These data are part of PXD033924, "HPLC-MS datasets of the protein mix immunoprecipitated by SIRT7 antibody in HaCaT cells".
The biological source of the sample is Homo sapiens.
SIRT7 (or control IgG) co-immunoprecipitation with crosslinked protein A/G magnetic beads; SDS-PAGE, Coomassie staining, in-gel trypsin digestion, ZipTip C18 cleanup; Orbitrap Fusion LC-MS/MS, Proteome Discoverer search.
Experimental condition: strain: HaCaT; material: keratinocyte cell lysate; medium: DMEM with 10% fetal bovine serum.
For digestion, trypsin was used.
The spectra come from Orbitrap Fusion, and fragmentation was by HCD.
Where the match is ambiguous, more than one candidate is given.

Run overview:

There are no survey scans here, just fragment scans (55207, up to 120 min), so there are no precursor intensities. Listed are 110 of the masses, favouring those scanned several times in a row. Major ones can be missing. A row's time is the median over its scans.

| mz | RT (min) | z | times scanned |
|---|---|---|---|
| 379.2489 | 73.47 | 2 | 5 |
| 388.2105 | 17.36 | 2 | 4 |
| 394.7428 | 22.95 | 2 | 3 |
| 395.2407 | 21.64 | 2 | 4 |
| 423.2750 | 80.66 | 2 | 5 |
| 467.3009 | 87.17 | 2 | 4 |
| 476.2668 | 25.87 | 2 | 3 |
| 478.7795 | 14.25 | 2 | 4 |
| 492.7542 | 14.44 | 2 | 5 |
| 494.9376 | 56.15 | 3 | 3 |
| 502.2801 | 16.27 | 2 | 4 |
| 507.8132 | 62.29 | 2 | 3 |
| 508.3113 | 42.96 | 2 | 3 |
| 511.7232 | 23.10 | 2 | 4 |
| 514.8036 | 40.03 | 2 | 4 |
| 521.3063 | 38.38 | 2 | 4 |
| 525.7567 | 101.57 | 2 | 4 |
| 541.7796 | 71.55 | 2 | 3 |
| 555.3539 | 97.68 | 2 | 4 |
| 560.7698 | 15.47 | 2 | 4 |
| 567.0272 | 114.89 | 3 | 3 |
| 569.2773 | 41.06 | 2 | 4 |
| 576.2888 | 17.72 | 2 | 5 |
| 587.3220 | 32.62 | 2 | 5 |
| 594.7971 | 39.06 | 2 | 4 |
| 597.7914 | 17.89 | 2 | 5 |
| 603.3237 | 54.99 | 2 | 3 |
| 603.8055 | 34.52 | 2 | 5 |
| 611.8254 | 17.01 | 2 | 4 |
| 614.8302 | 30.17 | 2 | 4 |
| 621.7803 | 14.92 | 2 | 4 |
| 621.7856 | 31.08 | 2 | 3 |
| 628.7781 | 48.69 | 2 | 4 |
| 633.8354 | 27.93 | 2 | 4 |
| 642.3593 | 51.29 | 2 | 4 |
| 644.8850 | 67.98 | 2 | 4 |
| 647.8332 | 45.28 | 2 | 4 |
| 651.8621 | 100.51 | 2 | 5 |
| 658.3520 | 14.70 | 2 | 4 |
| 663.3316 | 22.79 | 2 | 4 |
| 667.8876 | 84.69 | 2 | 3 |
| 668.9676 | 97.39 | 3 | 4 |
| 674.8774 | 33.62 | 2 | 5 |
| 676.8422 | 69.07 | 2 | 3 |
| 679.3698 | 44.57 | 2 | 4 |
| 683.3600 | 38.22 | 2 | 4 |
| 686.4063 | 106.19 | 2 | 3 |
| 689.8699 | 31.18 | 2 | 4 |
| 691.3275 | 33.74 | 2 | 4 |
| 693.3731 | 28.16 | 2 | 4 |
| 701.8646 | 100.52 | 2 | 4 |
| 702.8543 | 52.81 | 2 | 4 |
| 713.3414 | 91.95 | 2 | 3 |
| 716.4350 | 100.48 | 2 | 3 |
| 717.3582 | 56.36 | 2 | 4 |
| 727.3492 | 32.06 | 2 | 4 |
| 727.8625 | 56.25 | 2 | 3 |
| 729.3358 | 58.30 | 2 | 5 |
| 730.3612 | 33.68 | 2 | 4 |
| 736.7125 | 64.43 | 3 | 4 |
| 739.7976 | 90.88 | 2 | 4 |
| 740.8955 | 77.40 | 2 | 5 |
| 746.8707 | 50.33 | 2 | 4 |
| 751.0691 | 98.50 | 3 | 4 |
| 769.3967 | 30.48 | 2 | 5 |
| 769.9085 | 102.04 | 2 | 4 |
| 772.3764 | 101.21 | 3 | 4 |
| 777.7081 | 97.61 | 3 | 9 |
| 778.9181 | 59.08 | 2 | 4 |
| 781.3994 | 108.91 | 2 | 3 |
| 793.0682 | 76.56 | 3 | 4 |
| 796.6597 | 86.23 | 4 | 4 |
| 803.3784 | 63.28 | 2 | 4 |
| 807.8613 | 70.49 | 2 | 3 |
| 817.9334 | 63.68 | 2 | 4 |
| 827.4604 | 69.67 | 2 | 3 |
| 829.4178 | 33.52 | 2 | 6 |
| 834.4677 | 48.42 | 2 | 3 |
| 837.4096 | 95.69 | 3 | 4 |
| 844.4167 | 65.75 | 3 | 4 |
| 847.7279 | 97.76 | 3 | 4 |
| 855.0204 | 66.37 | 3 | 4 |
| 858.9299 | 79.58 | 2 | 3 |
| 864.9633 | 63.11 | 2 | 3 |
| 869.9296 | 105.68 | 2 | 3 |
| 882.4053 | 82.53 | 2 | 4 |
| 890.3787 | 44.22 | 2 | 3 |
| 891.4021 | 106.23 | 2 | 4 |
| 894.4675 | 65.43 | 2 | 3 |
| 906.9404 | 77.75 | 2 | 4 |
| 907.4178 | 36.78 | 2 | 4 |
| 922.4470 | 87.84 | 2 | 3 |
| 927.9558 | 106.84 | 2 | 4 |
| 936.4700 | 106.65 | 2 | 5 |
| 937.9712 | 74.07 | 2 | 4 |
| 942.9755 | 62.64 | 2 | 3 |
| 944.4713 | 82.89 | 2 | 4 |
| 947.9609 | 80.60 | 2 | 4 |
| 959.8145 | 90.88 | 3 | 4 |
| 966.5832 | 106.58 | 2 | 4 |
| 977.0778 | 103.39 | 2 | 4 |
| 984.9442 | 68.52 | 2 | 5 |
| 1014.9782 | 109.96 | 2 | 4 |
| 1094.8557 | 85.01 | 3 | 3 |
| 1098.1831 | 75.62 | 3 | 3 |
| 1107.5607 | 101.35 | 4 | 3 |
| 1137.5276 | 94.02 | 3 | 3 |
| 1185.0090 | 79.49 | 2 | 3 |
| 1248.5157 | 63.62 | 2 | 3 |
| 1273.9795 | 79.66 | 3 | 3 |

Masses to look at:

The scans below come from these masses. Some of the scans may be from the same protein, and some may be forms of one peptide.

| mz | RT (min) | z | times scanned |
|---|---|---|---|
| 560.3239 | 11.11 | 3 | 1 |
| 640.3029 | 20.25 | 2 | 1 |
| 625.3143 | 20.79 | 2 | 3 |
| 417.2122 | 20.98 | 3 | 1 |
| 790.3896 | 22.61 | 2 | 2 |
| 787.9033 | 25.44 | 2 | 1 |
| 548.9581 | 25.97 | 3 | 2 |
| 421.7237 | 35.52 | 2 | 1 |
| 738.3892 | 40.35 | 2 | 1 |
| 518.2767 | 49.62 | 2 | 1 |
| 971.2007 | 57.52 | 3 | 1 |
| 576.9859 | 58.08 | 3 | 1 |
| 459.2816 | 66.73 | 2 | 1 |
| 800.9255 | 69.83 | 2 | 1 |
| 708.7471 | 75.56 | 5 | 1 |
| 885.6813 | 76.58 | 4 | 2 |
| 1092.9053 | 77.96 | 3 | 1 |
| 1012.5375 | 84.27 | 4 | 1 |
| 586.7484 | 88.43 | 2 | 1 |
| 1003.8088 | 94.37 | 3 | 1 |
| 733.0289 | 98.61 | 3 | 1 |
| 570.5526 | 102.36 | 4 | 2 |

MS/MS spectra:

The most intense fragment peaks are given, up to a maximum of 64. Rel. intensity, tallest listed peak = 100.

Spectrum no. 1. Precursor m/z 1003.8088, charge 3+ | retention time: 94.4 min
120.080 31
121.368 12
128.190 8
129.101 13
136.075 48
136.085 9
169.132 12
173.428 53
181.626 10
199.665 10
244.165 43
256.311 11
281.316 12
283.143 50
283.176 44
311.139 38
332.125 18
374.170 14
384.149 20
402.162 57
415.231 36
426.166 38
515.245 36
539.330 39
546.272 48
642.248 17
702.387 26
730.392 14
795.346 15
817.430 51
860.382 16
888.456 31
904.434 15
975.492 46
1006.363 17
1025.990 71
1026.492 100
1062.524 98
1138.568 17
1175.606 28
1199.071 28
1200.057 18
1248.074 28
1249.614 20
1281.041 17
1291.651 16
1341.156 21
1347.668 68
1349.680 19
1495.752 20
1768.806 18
Fragment ions: 539.330 [y5], 702.387 [y6 +Y], 817.430 [y7 +D], 1768.806 [y15], 1025.990 [y18^2+ +PGK], 402.162 [b5], 515.245 [b6 +I], 860.382 [b9 +VDM], 384.149 [b5-H2O], 374.170 [a5], 283.176 [PGK internal], 120.080 [imm F], 136.075 [imm Y], 1026.492 [y18^2+ M+1]
What it could be:
* SGDAAIVDMVPGKPMC[+71.0371]VESFSDYPPLGR - 90%
Protein: Elongation factor 1-alpha 1 (EEF1A1, P68104) (or a close relative)

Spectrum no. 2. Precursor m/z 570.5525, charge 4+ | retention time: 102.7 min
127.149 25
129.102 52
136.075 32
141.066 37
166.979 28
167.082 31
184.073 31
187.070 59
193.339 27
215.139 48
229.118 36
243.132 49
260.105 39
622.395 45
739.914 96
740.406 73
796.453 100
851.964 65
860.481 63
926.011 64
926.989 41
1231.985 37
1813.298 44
Fragment ions: 622.395 [y5], 739.914 [y12^2+], 796.453 [y13^2+ +I], 860.481 [y14^2+ +Q], 926.011 [y15^2+ +M], 187.070 [b2 +AD], 129.102 [y1-H2O], 851.964 [y14-NH3^2+], 229.118 [DL internal], 260.105 [MQ internal], 136.075 [imm Y]
What it could be:
* ADLEMQIEN(+0.98)LKEELAYLKK - 80%
Protein: Keratin, type I cytoskeletal 17 (KRT17, Q04695) (or a close relative), if the peptide is right

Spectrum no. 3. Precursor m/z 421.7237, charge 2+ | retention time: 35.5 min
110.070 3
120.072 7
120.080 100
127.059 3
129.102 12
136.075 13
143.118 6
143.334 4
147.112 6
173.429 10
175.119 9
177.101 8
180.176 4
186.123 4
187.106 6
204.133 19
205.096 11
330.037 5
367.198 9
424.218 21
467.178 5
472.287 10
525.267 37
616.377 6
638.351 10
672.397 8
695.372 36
Fragment ions: 147.112 [y1 +K], 204.133 [y2 +G], 367.198 [y3 +Y], 424.218 [y4 +G], 525.267 [y5 +T], 638.351 [y6 +I], 695.372 [y7 +G], 205.096 [b2 +FG], 129.102 [y1-H2O], 186.123 [y2-H2O], 187.106 [y2-NH3], 177.101 [a2], 120.080 [imm F], 136.075 [imm Y]
What it could be:
* FGITGYGK - 99%
Protein: 40S small subunit processome assembly factor 1 (FSAF1, Q8NDD1)

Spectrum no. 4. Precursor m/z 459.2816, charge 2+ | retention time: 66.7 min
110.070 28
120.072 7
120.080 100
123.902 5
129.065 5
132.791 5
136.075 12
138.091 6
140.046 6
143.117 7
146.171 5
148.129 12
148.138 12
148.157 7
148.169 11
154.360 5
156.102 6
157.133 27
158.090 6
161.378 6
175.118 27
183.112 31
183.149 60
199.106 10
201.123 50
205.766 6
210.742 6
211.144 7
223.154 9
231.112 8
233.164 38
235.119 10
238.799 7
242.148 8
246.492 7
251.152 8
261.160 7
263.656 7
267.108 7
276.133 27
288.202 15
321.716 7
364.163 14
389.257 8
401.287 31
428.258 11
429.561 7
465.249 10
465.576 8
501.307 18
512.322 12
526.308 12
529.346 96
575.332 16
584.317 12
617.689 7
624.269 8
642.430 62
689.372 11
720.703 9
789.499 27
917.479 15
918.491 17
Fragment ions: 175.118 [y1 +R], 288.202 [y2 +L], 401.287 [y3 +L], 529.346 [y4 +Q], 642.430 [y5 +I], 321.716 [y5^2+], 789.499 [y6 +F], 129.065 [b2 +GA], 276.133 [b3 +F], 158.090 [y1-NH3], 512.322 [y4-NH3], 120.080 [imm F]
What it could be:
* GAFIQLLR - 99%
Protein: Nucleolar GTP-binding protein 2 (GNL2, Q13823)

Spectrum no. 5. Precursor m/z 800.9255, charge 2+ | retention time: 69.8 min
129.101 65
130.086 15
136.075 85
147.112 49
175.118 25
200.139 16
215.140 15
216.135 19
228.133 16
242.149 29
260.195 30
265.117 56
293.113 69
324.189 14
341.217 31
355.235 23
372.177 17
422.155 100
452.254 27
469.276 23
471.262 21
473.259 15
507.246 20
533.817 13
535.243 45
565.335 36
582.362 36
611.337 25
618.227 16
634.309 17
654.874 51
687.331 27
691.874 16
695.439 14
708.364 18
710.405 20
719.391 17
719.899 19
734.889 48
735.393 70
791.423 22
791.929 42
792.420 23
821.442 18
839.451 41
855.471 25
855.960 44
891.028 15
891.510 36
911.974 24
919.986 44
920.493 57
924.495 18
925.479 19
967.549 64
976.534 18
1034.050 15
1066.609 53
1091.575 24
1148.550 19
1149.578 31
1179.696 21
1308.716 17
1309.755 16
Fragment ions: 147.112 [y1 +K], 260.195 [y2 +I], 611.337 [y5 +STY], 710.405 [y6 +V], 839.451 [y7 +E], 967.549 [y8 +K], 1066.609 [y9 +V], 533.817 [y9^2+], 1179.696 [y10 +I], 1308.716 [y11 +E], 654.874 [y11^2+], 719.391 [y12^2+ +E], 293.113 [b2 +YE], 422.155 [b3 +E], 535.243 [b4 +I], 634.309 [b5 +V], 129.101 [y1-H2O], 130.086 [y1-NH3], 821.442 [y7-H2O], 265.117 [a2], 507.246 [a4], 791.929 [prec-H2O^2+], 792.420 [prec-NH3^2+], 372.177 [EEI internal], 136.075 [imm Y], 719.899 [y12^2+ M+1]
What it could be:
* YEEIVKEVSTYIK - 99%
Protein: Elongation factor 1-alpha 1 (EEF1A1, P68104) (or a close relative)

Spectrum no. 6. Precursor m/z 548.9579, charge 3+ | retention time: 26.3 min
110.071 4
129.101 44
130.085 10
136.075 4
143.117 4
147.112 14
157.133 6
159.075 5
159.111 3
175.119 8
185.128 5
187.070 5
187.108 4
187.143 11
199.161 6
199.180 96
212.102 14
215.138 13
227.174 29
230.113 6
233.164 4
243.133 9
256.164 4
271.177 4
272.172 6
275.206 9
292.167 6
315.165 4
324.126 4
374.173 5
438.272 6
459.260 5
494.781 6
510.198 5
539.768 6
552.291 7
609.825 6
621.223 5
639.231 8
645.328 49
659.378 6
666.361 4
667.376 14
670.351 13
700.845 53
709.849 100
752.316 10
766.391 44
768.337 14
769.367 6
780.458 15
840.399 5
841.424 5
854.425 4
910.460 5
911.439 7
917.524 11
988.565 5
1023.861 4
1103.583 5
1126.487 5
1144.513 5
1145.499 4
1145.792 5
Fragment ions: 147.112 [y1 +K], 275.206 [y2 +K], 438.272 [y3 +Y], 667.376 [y5 +TQ], 780.458 [y6 +L], 917.524 [y7 +H], 459.260 [y7^2+], 988.565 [y8 +A], 494.781 [y8^2+], 1103.583 [y9 +D], 552.291 [y9^2+], 645.328 [y11^2+ +GE], 709.849 [y12^2+ +E], 766.391 [y13^2+ +L], 227.174 [b2 +LL], 129.101 [y1-H2O], 130.085 [y1-NH3], 700.845 [y12-H2O^2+], 199.180 [a2], 159.075 [EG-CO internal], 187.070 [EG internal], 187.143 [LT-CO internal], 212.102 [TQ-H2O internal], 215.138 [LT internal], 230.113 [TQ internal], 243.133 [LE internal], 292.167 [YK internal], 110.071 [imm H], 136.075 [imm Y]
What it could be:
* LLEGEDAHLTQYKK - 99%
Protein: Keratin, type I cytoskeletal 17 (KRT17, Q04695) (or a close relative)

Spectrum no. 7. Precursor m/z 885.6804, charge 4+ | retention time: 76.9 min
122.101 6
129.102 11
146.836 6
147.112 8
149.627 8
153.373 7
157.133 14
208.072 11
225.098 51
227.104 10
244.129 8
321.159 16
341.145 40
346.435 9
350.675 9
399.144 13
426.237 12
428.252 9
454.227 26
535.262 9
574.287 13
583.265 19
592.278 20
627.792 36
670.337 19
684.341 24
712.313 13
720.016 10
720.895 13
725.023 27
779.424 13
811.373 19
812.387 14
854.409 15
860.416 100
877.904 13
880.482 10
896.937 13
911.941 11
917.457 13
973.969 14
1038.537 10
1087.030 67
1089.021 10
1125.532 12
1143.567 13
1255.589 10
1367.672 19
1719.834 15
Fragment ions: 147.112 [y1 +K], 321.159 [y2 +C[+71.0371]], 535.262 [y4 +DV], 1125.532 [y9], 1719.834 [y15], 860.416 [y15^2+], 973.969 [y17^2+ +NL], 1087.030 [y19^2+ +PE], 725.023 [y19^3+], 1143.567 [y20^2+ +I], 225.098 [b2 +SH], 399.144 [b3 +C[+71.0371]], 583.265 [b5 +IA], 712.313 [b6 +E], 811.373 [b7 +V], 592.278 [b10^2+ +EKD], 627.792 [b11^2+ +A], 1367.672 [b12 +I], 684.341 [b12^2+], 854.409 [b15^2+ +PEN], 129.102 [y1-H2O], 227.104 [PE internal], 244.129 [KD internal], 341.145 [PEN internal], 428.252 [KDAI internal], 454.227 [IPEN internal]
What it could be:
* SHC[+71.0371]IAEVEKDAIPENLPPLTADFAEDKDVC[+71.0371]K - 90%
Protein: Albumin (ALB, P02769, Bos taurus), a common contaminant

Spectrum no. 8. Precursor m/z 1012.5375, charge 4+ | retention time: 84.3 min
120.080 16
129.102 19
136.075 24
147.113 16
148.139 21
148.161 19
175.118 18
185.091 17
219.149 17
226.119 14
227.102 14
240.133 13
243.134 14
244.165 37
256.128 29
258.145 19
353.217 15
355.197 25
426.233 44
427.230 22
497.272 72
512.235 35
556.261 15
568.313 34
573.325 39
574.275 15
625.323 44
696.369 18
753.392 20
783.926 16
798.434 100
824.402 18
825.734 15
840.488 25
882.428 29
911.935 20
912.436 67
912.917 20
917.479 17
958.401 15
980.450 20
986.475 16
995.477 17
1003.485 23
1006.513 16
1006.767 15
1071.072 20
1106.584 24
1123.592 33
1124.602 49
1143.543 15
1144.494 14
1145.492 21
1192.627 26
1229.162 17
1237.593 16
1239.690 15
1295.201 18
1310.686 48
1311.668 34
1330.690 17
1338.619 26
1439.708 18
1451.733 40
Fragment ions: 147.113 [y1 +K], 573.325 [y5], 798.434 [y7 +PQ], 1330.690 [y12], 258.145 [b3 +GVT], 783.926 [b15^2+], 840.488 [b16^2+ +I], 1071.072 [b21^2+], 1106.584 [b22^2+ +A], 1295.201 [b25^2+ +YTI], 1451.733 [b28^2+ +QGQ], 240.133 [b3-H2O], 353.217 [b4-H2O], 129.102 [a2], 427.230 [IQGQ internal], 497.272 [PKPSS internal], 120.080 [imm F], 136.075 [imm Y]
What it could be:
* GVTIPYRPKPSSSPVIFAGGQ(+0.98)AYTIQGQYAIPQPDLTK - 80%
Protein: a variant or close relative of Poly(rC)-binding protein 2 (PCBP2, Q15366), if the peptide is right

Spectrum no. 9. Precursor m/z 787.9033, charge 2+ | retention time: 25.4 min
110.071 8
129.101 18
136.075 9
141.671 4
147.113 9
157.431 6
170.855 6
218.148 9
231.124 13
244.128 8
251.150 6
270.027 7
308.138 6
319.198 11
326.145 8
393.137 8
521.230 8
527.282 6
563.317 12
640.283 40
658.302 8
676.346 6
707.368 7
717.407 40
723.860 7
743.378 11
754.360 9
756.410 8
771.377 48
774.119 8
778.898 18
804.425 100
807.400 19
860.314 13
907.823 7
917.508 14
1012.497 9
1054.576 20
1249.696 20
Fragment ions: 147.113 [y1 +K], 218.148 [y2 +A], 319.198 [y3 +T], 563.317 [y5 +PF], 707.368 [y7 +GS], 804.425 [y8 +P], 917.508 [y9 +I], 1054.576 [y10 +H], 393.137 [b3 +YND], 521.230 [b4 +K], 658.302 [b5 +H], 771.377 [b6 +I], 1012.497 [b9 +PGS], 129.101 [y1-H2O], 640.283 [b5-H2O], 754.360 [b6-NH3], 743.378 [a6], 778.898 [prec-H2O^2+], 244.128 [DK internal], 251.150 [HI internal], 110.071 [imm H], 136.075 [imm Y]
What it could be:
* YNDKHIPGSPFTAK - 99%
Protein: Filamin-B (FLNB, O75369)

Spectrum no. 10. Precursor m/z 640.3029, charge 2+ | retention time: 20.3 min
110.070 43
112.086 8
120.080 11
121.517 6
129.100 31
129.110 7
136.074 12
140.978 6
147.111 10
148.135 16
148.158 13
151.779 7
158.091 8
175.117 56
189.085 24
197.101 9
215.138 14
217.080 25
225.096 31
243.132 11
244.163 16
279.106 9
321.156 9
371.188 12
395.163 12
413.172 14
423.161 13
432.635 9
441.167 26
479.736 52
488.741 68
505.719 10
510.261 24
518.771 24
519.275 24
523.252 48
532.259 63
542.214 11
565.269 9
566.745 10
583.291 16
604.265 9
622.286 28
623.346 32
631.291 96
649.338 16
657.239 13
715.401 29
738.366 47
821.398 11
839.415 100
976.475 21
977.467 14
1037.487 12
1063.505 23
Fragment ions: 175.117 [y1 +R], 510.261 [y4 +TFS], 623.346 [y5 +L], 738.366 [y6 +D], 839.415 [y7 +T], 976.475 [y8 +H], 488.741 [y8^2+], 1063.505 [y9 +S], 532.259 [y9^2+], 217.080 [b2 +SE], 441.167 [b4 +SH], 542.214 [b5 +T], 657.239 [b6 +D], 158.091 [y1-NH3], 821.398 [y7-H2O], 479.736 [y8-H2O^2+], 523.252 [y9-H2O^2+], 423.161 [b4-H2O], 189.085 [a2], 413.172 [a4], 631.291 [prec-H2O^2+], 197.101 [SH-CO internal], 215.138 [LT internal], 225.096 [SH internal], 110.070 [imm H], 112.086 [imm R-NH3], 120.080 [imm F]
What it could be:
* SESHTDLTFSR - 90%
Protein: NF-kappa-B-repressing factor (NKRF, O15226)

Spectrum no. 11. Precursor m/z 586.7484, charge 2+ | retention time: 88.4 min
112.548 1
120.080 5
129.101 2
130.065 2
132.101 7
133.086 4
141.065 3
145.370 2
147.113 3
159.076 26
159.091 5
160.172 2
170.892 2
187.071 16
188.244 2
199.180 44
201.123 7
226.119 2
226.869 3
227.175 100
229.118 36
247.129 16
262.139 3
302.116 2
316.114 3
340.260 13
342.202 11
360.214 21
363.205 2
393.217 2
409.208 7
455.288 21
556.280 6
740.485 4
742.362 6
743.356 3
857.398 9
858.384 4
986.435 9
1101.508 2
Fragment ions: 147.113 [y1 +K], 262.139 [y2 +S(+27.99)], 409.208 [y3 +F], 556.280 [y4 +F], 742.362 [y5 +W], 857.398 [y6 +D], 986.435 [y7 +E], 187.071 [b2 +DA], 316.114 [b3 +E], 129.101 [y1-H2O], 159.076 [a2], 120.080 [imm F], 159.091 [imm W]
What it could be:
* DAEDWFFS(+27.99)K - 90%
Protein: Keratin, type I cytoskeletal 17 (KRT17, Q04695) (or a close relative)

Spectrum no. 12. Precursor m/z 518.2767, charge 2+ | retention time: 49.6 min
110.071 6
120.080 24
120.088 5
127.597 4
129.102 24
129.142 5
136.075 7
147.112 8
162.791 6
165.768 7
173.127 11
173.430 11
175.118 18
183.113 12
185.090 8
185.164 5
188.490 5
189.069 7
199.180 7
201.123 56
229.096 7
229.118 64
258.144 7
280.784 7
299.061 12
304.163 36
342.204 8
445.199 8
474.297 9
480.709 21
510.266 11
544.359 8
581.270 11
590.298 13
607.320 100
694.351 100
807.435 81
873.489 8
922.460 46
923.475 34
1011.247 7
Fragment ions: 175.118 [y1 +R], 510.266 [y4 +STF], 607.320 [y5 +P], 304.163 [y5^2+], 694.351 [y6 +S], 807.435 [y7 +I], 922.460 [y8 +D], 229.118 [b2 +ID], 342.204 [b3 +I], 590.298 [y5-NH3], 201.123 [a2], 185.090 [SP internal], 120.080 [imm F]
What it could be:
* IDISPSTFR - 99%
Protein: Thyroid hormone receptor-associated protein 3 (THRAP3, Q9Y2W1)

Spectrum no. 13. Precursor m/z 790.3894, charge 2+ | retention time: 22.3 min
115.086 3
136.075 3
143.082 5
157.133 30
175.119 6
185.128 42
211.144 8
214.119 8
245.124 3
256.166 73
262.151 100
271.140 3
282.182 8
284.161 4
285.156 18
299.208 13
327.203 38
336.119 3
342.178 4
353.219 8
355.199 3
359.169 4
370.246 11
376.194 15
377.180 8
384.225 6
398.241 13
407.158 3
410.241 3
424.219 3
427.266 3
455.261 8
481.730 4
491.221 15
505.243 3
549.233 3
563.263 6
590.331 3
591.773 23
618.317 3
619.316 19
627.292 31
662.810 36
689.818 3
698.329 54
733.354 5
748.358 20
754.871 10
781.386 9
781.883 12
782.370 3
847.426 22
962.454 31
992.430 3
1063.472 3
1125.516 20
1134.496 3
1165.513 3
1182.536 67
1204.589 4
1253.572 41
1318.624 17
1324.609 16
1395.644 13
Fragment ions: 175.119 [y1 +R], 262.151 [y2 +S], 376.194 [y3 +N], 1395.644 [y12], 698.329 [y12^2+], 185.128 [b2 +LA], 410.241 [b4 +QP], 1204.589 [b11], 1318.624 [b12 +N], 245.124 [y2-NH3], 359.169 [y3-NH3], 689.818 [y12-NH3^2+], 157.133 [a2], 781.386 [prec-H2O^2+], 781.883 [prec-NH3^2+]
What it could be:
* LAQPLPMAHC[+71.0371]ANSR - 60%
* LAPQLPMAHC[+71.0371]ANSR - 5%
Two adjacent residues could be the other way round.
Protein: E3 ubiquitin-protein transferase MAEA (MAEA, Q7L5Y9), if the peptide is right

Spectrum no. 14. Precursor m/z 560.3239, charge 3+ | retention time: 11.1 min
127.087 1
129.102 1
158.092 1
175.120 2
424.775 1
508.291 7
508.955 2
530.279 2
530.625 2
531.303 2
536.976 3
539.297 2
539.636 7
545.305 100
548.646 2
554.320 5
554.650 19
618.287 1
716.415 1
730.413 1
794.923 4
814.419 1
Fragment ions: 175.120 [y1 +R], 508.291 [y4 +LYG], 554.320 [y11^2+], 716.415 [b7], 158.092 [y1-NH3], 545.305 [y11-H2O^2+], 554.650 [prec-NH3^3+]
What it could be:
* KSRLSSGLVTAALYGR - 50%
Protein: Biotinidase (BTD, P43251), if the peptide is right

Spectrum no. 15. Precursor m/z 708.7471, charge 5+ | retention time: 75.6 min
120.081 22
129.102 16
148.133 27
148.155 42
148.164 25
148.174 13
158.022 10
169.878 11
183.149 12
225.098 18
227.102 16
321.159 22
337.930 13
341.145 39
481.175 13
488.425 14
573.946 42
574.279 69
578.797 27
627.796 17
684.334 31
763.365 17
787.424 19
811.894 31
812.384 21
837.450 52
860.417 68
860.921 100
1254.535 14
Same neutral mass as scan 7, in a different charge state. Recurring here: that scan's b2, b11^2+, b12^2+, y2 and y15^2+.
Fragment ions: 321.159 [y2 +C[+71.0371]K], 763.365 [y13^2+], 811.894 [y14^2+ +P], 860.417 [y15^2+ +P], 573.946 [y15^3+], 225.098 [b2 +SH], 627.796 [b11^2+], 684.334 [b12^2+ +I], 129.102 [y1-H2O], 341.145 [PEN internal], 120.081 [imm F], 574.279 [y15^3+ M+1], 860.921 [y15^2+ M+1]
What it could be:
* SHC[+71.0371]IAEVEKDAIPENLPPLTADFAEDKDVC[+71.0371]K - 60%
Protein: Albumin (ALB, P02769, Bos taurus), a common contaminant, if the peptide is right

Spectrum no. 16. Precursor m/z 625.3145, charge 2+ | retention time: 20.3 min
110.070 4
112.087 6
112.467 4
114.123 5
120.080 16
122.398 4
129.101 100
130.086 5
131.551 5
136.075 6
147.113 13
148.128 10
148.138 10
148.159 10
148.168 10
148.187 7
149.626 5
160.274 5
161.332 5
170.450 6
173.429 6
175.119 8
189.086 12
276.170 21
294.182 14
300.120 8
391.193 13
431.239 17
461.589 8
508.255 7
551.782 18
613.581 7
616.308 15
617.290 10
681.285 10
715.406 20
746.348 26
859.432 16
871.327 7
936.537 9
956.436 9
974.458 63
Fragment ions: 147.113 [y1 +K], 294.182 [y2 +F], 431.239 [y3 +H], 746.348 [y6 +GEE], 859.432 [y7 +L], 974.458 [y8 +D], 551.782 [y9^2+ +K], 276.170 [b2 +FK], 391.193 [b3 +D], 956.436 [b8], 129.101 [y1-H2O], 130.086 [y1-NH3], 616.308 [prec-H2O^2+], 110.070 [imm H], 120.080 [imm F]
What it could be:
* FKDLGEEHFK - 99%
Protein: Albumin (ALB, P02769, Bos taurus), a common contaminant

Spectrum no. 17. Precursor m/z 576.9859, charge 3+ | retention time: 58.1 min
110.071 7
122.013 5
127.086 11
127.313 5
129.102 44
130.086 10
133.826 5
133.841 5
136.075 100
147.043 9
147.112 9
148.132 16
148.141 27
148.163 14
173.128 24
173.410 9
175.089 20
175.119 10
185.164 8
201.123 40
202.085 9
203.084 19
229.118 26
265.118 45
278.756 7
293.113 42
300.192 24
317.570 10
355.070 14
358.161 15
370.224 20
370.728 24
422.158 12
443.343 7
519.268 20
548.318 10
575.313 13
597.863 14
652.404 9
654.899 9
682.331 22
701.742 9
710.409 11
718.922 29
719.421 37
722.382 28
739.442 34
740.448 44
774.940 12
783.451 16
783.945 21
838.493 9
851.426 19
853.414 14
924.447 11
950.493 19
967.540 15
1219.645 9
Against scan 5, this peptide measures about 128.10 Da heavier. Shared peaks include that scan's b2, b3 and y1. Shifted by that mass, divided by the ion's charge: scan 5's y5 to 739.442 (y6 here), y6 to 838.493 (y7 here), y7 to 967.540 (y8 here), y9^2+ to 597.863 (y10^2+ here), y11^2+ to 718.922 (y12^2+ here).
Fragment ions: 147.112 [y1 +K], 652.404 [y5], 739.442 [y6 +S], 370.224 [y6^2+], 838.493 [y7 +V], 967.540 [y8 +E], 548.318 [y9^2+ +K], 597.863 [y10^2+ +V], 718.922 [y12^2+ +EI], 783.451 [y13^2+ +E], 293.113 [b2 +YE], 422.158 [b3 +E], 129.102 [y1-H2O], 130.086 [y1-NH3], 710.409 [y12-NH3^2+], 774.940 [y13-NH3^2+], 265.118 [a2], 136.075 [imm Y], 719.421 [y12^2+ M+1]
What it could be:
* YEEIVKEVSTYIKK - 99%
Protein: Elongation factor 1-alpha 1 (EEF1A1, P68104) (or a close relative)

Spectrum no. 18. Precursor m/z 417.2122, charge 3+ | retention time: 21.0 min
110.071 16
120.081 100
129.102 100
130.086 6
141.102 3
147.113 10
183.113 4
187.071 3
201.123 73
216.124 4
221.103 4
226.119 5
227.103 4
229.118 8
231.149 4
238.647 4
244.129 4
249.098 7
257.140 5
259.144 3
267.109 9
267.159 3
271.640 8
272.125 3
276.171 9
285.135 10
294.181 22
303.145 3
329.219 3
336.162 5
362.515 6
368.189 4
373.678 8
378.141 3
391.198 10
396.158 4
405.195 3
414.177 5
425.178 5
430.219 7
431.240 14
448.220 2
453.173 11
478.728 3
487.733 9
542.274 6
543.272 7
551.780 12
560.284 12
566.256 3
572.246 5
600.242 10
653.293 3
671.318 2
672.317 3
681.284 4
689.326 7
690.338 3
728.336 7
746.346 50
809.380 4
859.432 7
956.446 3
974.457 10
The same neutral mass as scan 16, at another charge. Recurring here: scan 16's b8, y1, y2, y3, y6, y7, y8 and y9^2+.
Fragment ions: 147.113 [y1 +K], 294.181 [y2 +F], 431.240 [y3 +H], 216.124 [y3^2+], 560.284 [y4 +E], 689.326 [y5 +E], 746.346 [y6 +G], 373.678 [y6^2+], 859.432 [y7 +L], 430.219 [y7^2+], 974.457 [y8 +D], 487.733 [y8^2+], 551.780 [y9^2+ +K], 368.189 [y9^3+], 276.171 [b2 +FK], 391.198 [b3 +D], 956.446 [b8], 478.728 [b8^2+], 129.102 [y1-H2O], 130.086 [y1-NH3], 542.274 [y4-H2O], 271.640 [y4-H2O^2+], 671.318 [y5-H2O], 336.162 [y5-H2O^2+], 728.336 [y6-H2O], 543.272 [y9-NH3^2+], 259.144 [b2-NH3], 244.129 [b4-NH3^2+], 187.071 [GE internal], 201.123 [DL-CO internal], 229.118 [DL internal], 249.098 [EH-H2O internal], 257.140 [HF-CO internal], 267.109 [EH internal], 285.135 [HF internal], 414.177 [EHF internal], 453.173 [GEEH internal], 110.071 [imm H], 120.081 [imm F]
What it could be:
* FKDLGEEHFK - 99%
Protein: Albumin (ALB, P02769, Bos taurus), a common contaminant

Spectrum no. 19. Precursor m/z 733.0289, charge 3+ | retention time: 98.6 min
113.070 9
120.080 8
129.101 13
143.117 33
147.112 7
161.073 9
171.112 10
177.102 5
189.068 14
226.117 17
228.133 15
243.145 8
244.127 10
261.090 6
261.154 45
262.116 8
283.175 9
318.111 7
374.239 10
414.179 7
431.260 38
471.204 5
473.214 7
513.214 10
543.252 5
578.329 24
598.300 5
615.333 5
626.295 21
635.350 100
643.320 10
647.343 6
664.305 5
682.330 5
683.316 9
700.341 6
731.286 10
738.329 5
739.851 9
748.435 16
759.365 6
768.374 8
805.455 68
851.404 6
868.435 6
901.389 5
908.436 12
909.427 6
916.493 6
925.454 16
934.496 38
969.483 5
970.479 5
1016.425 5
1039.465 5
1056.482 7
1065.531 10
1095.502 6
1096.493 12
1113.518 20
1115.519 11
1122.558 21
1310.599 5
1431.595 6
Fragment ions: 147.112 [y1 +K], 374.239 [y3 +NI], 431.260 [y4 +G], 1122.558 [y11], 643.320 [y12^2+ +Y], 171.112 [b2 +AV], 129.101 [y1-H2O], 143.117 [a2], 120.080 [imm F]
What it could be:
* AVAVDPTEEYFVTGSAEGNIK - 85%
Protein: DmX-like protein 1 (DMXL1, Q9Y485)

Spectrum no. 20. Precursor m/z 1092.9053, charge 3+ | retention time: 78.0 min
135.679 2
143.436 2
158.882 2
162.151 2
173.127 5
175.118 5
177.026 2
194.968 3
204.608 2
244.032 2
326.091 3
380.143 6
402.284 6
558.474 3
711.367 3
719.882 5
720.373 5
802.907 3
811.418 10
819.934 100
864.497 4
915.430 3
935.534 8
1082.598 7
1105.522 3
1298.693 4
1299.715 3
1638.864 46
Fragment ions: 175.118 [y1 +R], 819.934 [y14^2+], 1638.864 [b14], 811.418 [y14-NH3^2+]
What it could be:
* [-17.0265]-QLGVC[+71.0371]LLNEPQYIILELM[+15.9949]EGGDLLTYLR - 40%
* ESIGNVQVLLEYHIAYLKEVEQLRM[+15.9949]ER at M+1 - 5%
Different peptides fit this precursor.
Protein: Proto-oncogene tyrosine-protein kinase ROS (ROS1, P08922), if the peptide is right

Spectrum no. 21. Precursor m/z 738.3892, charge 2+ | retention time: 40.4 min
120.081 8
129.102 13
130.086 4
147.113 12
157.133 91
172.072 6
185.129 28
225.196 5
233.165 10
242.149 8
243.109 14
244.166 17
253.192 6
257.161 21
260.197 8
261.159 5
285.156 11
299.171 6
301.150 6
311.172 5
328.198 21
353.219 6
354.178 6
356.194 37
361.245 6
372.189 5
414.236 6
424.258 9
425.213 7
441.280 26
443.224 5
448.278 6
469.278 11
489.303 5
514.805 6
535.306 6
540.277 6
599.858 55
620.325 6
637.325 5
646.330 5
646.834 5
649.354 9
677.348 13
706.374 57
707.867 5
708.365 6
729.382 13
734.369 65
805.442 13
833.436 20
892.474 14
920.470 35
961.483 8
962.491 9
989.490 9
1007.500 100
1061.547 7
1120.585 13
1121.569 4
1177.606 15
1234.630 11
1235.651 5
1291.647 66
Fragment ions: 1007.500 [y8], 1120.585 [y9 +L], 172.072 [b2 +NG], 285.156 [b3 +I], 356.194 [b4 +A], 469.278 [b5 +L], 989.490 [y8-H2O], 257.161 [a3], 328.198 [a4], 441.280 [a5], 729.382 [prec-H2O^2+], 242.149 [GIA internal]
What it could be:
* NGIALRHPEDPTR - 80%
Protein: Centromere protein K (CENPK, Q9BS16), if the peptide is right

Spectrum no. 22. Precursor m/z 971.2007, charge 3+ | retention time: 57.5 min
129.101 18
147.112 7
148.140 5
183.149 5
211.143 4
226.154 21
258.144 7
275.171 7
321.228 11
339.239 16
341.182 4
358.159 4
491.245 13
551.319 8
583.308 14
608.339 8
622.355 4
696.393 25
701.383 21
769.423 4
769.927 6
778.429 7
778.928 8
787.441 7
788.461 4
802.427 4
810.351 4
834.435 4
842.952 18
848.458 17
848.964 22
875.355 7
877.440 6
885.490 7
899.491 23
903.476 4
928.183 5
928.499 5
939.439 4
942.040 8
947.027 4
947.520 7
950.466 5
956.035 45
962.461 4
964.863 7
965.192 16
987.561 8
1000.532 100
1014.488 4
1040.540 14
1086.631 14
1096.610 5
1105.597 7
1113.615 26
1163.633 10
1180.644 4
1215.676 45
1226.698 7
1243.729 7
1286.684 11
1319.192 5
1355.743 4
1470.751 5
Fragment ions: 147.112 [y1 +K], 275.171 [y2 +Q], 491.245 [y4 +SE], 701.383 [y6 +PI], 802.427 [y7 +T], 903.476 [y8 +T], 1000.532 [y9 +P], 1113.615 [y10 +L], 1226.698 [y11 +I], 1355.743 [y12 +E], 1470.751 [y13 +D], 848.458 [y15^2+ +PK], 1180.644 [y21^2+], 1286.684 [y23^2+ +PD], 226.154 [b2 +KP], 339.239 [b3 +L], 551.319 [b5 +PD], 787.441 [b7 +HV], 987.561 [b9 +SI], 1086.631 [b10 +V], 1215.676 [b11 +E], 608.339 [b11^2+], 778.429 [b14^2+ +PKD], 842.952 [b15^2+ +E], 899.491 [b16^2+ +I], 956.035 [b17^2+ +L], 1105.597 [b20^2+ +PTT], 129.101 [y1-H2O], 258.144 [y2-NH3], 321.228 [b3-H2O], 834.435 [b15-NH3^2+], 947.027 [b17-H2O^2+], 947.520 [b17-NH3^2+], 964.863 [prec-H2O^3+], 965.192 [prec-NH3^3+], 183.149 [PL-CO internal], 211.143 [PL internal], 341.182 [PKD internal], 358.159 [DEI internal], 583.308 [PKDEI internal], 696.393 [PKDEIL internal], 778.928 [b14^2+ M+1], 848.964 [y15^2+ M+1]
What it could be:
* KPLPDHVSIVEPKDEILPTTPISEQK at M+1 - 90%
Protein: Small ribosomal subunit protein uS3 (RPS3, P23396)

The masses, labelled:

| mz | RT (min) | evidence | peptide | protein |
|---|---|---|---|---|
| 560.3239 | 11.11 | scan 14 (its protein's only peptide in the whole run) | KSRLSSGLVTAALYGR (only a guess) | BTD, if the peptide is right (rests on one peptide) |
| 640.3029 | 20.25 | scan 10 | SESHTDLTFSR | NKRF |
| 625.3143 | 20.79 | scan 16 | FKDLGEEHFK | ALB of Bos taurus, a contaminant |
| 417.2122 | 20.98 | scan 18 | FKDLGEEHFK | ALB of Bos taurus, a contaminant |
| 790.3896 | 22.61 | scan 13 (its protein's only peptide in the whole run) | LAQPLPMAHC[+71.0371]ANSR (uncertain) | MAEA, if the peptide is right (rests on one peptide) |
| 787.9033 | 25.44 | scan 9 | YNDKHIPGSPFTAK | FLNB |
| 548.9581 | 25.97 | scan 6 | LLEGEDAHLTQYKK | KRT17 (or a close relative) |
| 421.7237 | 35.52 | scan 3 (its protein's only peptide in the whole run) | FGITGYGK | FSAF1 (rests on one peptide) |
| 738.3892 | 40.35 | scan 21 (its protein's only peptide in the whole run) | NGIALRHPEDPTR (uncertain) | CENPK, if the peptide is right (rests on one peptide) |
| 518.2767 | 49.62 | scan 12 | IDISPSTFR | THRAP3 |
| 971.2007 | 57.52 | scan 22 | KPLPDHVSIVEPKDEILPTTPISEQK at M+1 | RPS3 |
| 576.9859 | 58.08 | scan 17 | YEEIVKEVSTYIKK | EEF1A1 (or a close relative) |
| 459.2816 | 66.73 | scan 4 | GAFIQLLR | GNL2 |
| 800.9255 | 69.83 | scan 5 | YEEIVKEVSTYIK | EEF1A1 (or a close relative) |
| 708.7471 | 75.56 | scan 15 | SHC[+71.0371]IAEVEKDAIPENLPPLTADFAEDKDVC[+71.0371]K (uncertain) | ALB of Bos taurus, a contaminant, if the peptide is right |
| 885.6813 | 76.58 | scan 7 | SHC[+71.0371]IAEVEKDAIPENLPPLTADFAEDKDVC[+71.0371]K | ALB of Bos taurus, a contaminant |
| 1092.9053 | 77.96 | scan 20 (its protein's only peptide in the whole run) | [-17.0265]-QLGVC[+71.0371]LLNEPQYIILELM[+15.9949]EGGDLLTYLR (only a guess) | ROS1, if the peptide is right (rests on one peptide) |
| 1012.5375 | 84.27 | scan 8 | GVTIPYRPKPSSSPVIFAGGQ(+0.98)AYTIQGQYAIPQPDLTK (uncertain) | a variant or close relative of PCBP2, if the peptide is right |
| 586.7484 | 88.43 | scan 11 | DAEDWFFS(+27.99)K | KRT17 (or a close relative) |
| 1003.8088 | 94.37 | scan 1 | SGDAAIVDMVPGKPMC[+71.0371]VESFSDYPPLGR | EEF1A1 (or a close relative) |
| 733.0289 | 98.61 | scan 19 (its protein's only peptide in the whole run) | AVAVDPTEEYFVTGSAEGNIK | DMXL1 (rests on one peptide) |
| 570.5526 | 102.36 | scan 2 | ADLEMQIEN(+0.98)LKEELAYLKK (uncertain) | KRT17 (or a close relative), if the peptide is right |

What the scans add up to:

- Scans 1, 5 and 17: 3 peptides of Elongation factor 1-alpha 1 (EEF1A1, P68104). These scans cover residues 167-180 and 396-423 of its 462 residues. Each could also come from a close relative.
- Scans 6 and 11: 2 peptides of Keratin, type I cytoskeletal 17 (KRT17, Q04695). These scans cover residues 270-278 and 387-400 of its 432 residues. Scan 2 may belong here too.
- Scans 7, 16 and 18: 2 peptides of Albumin (ALB, P02769, Bos taurus), a common contaminant. These scans cover residues 35-44 and 310-340 of its 607 residues. Scan 15 may belong here too.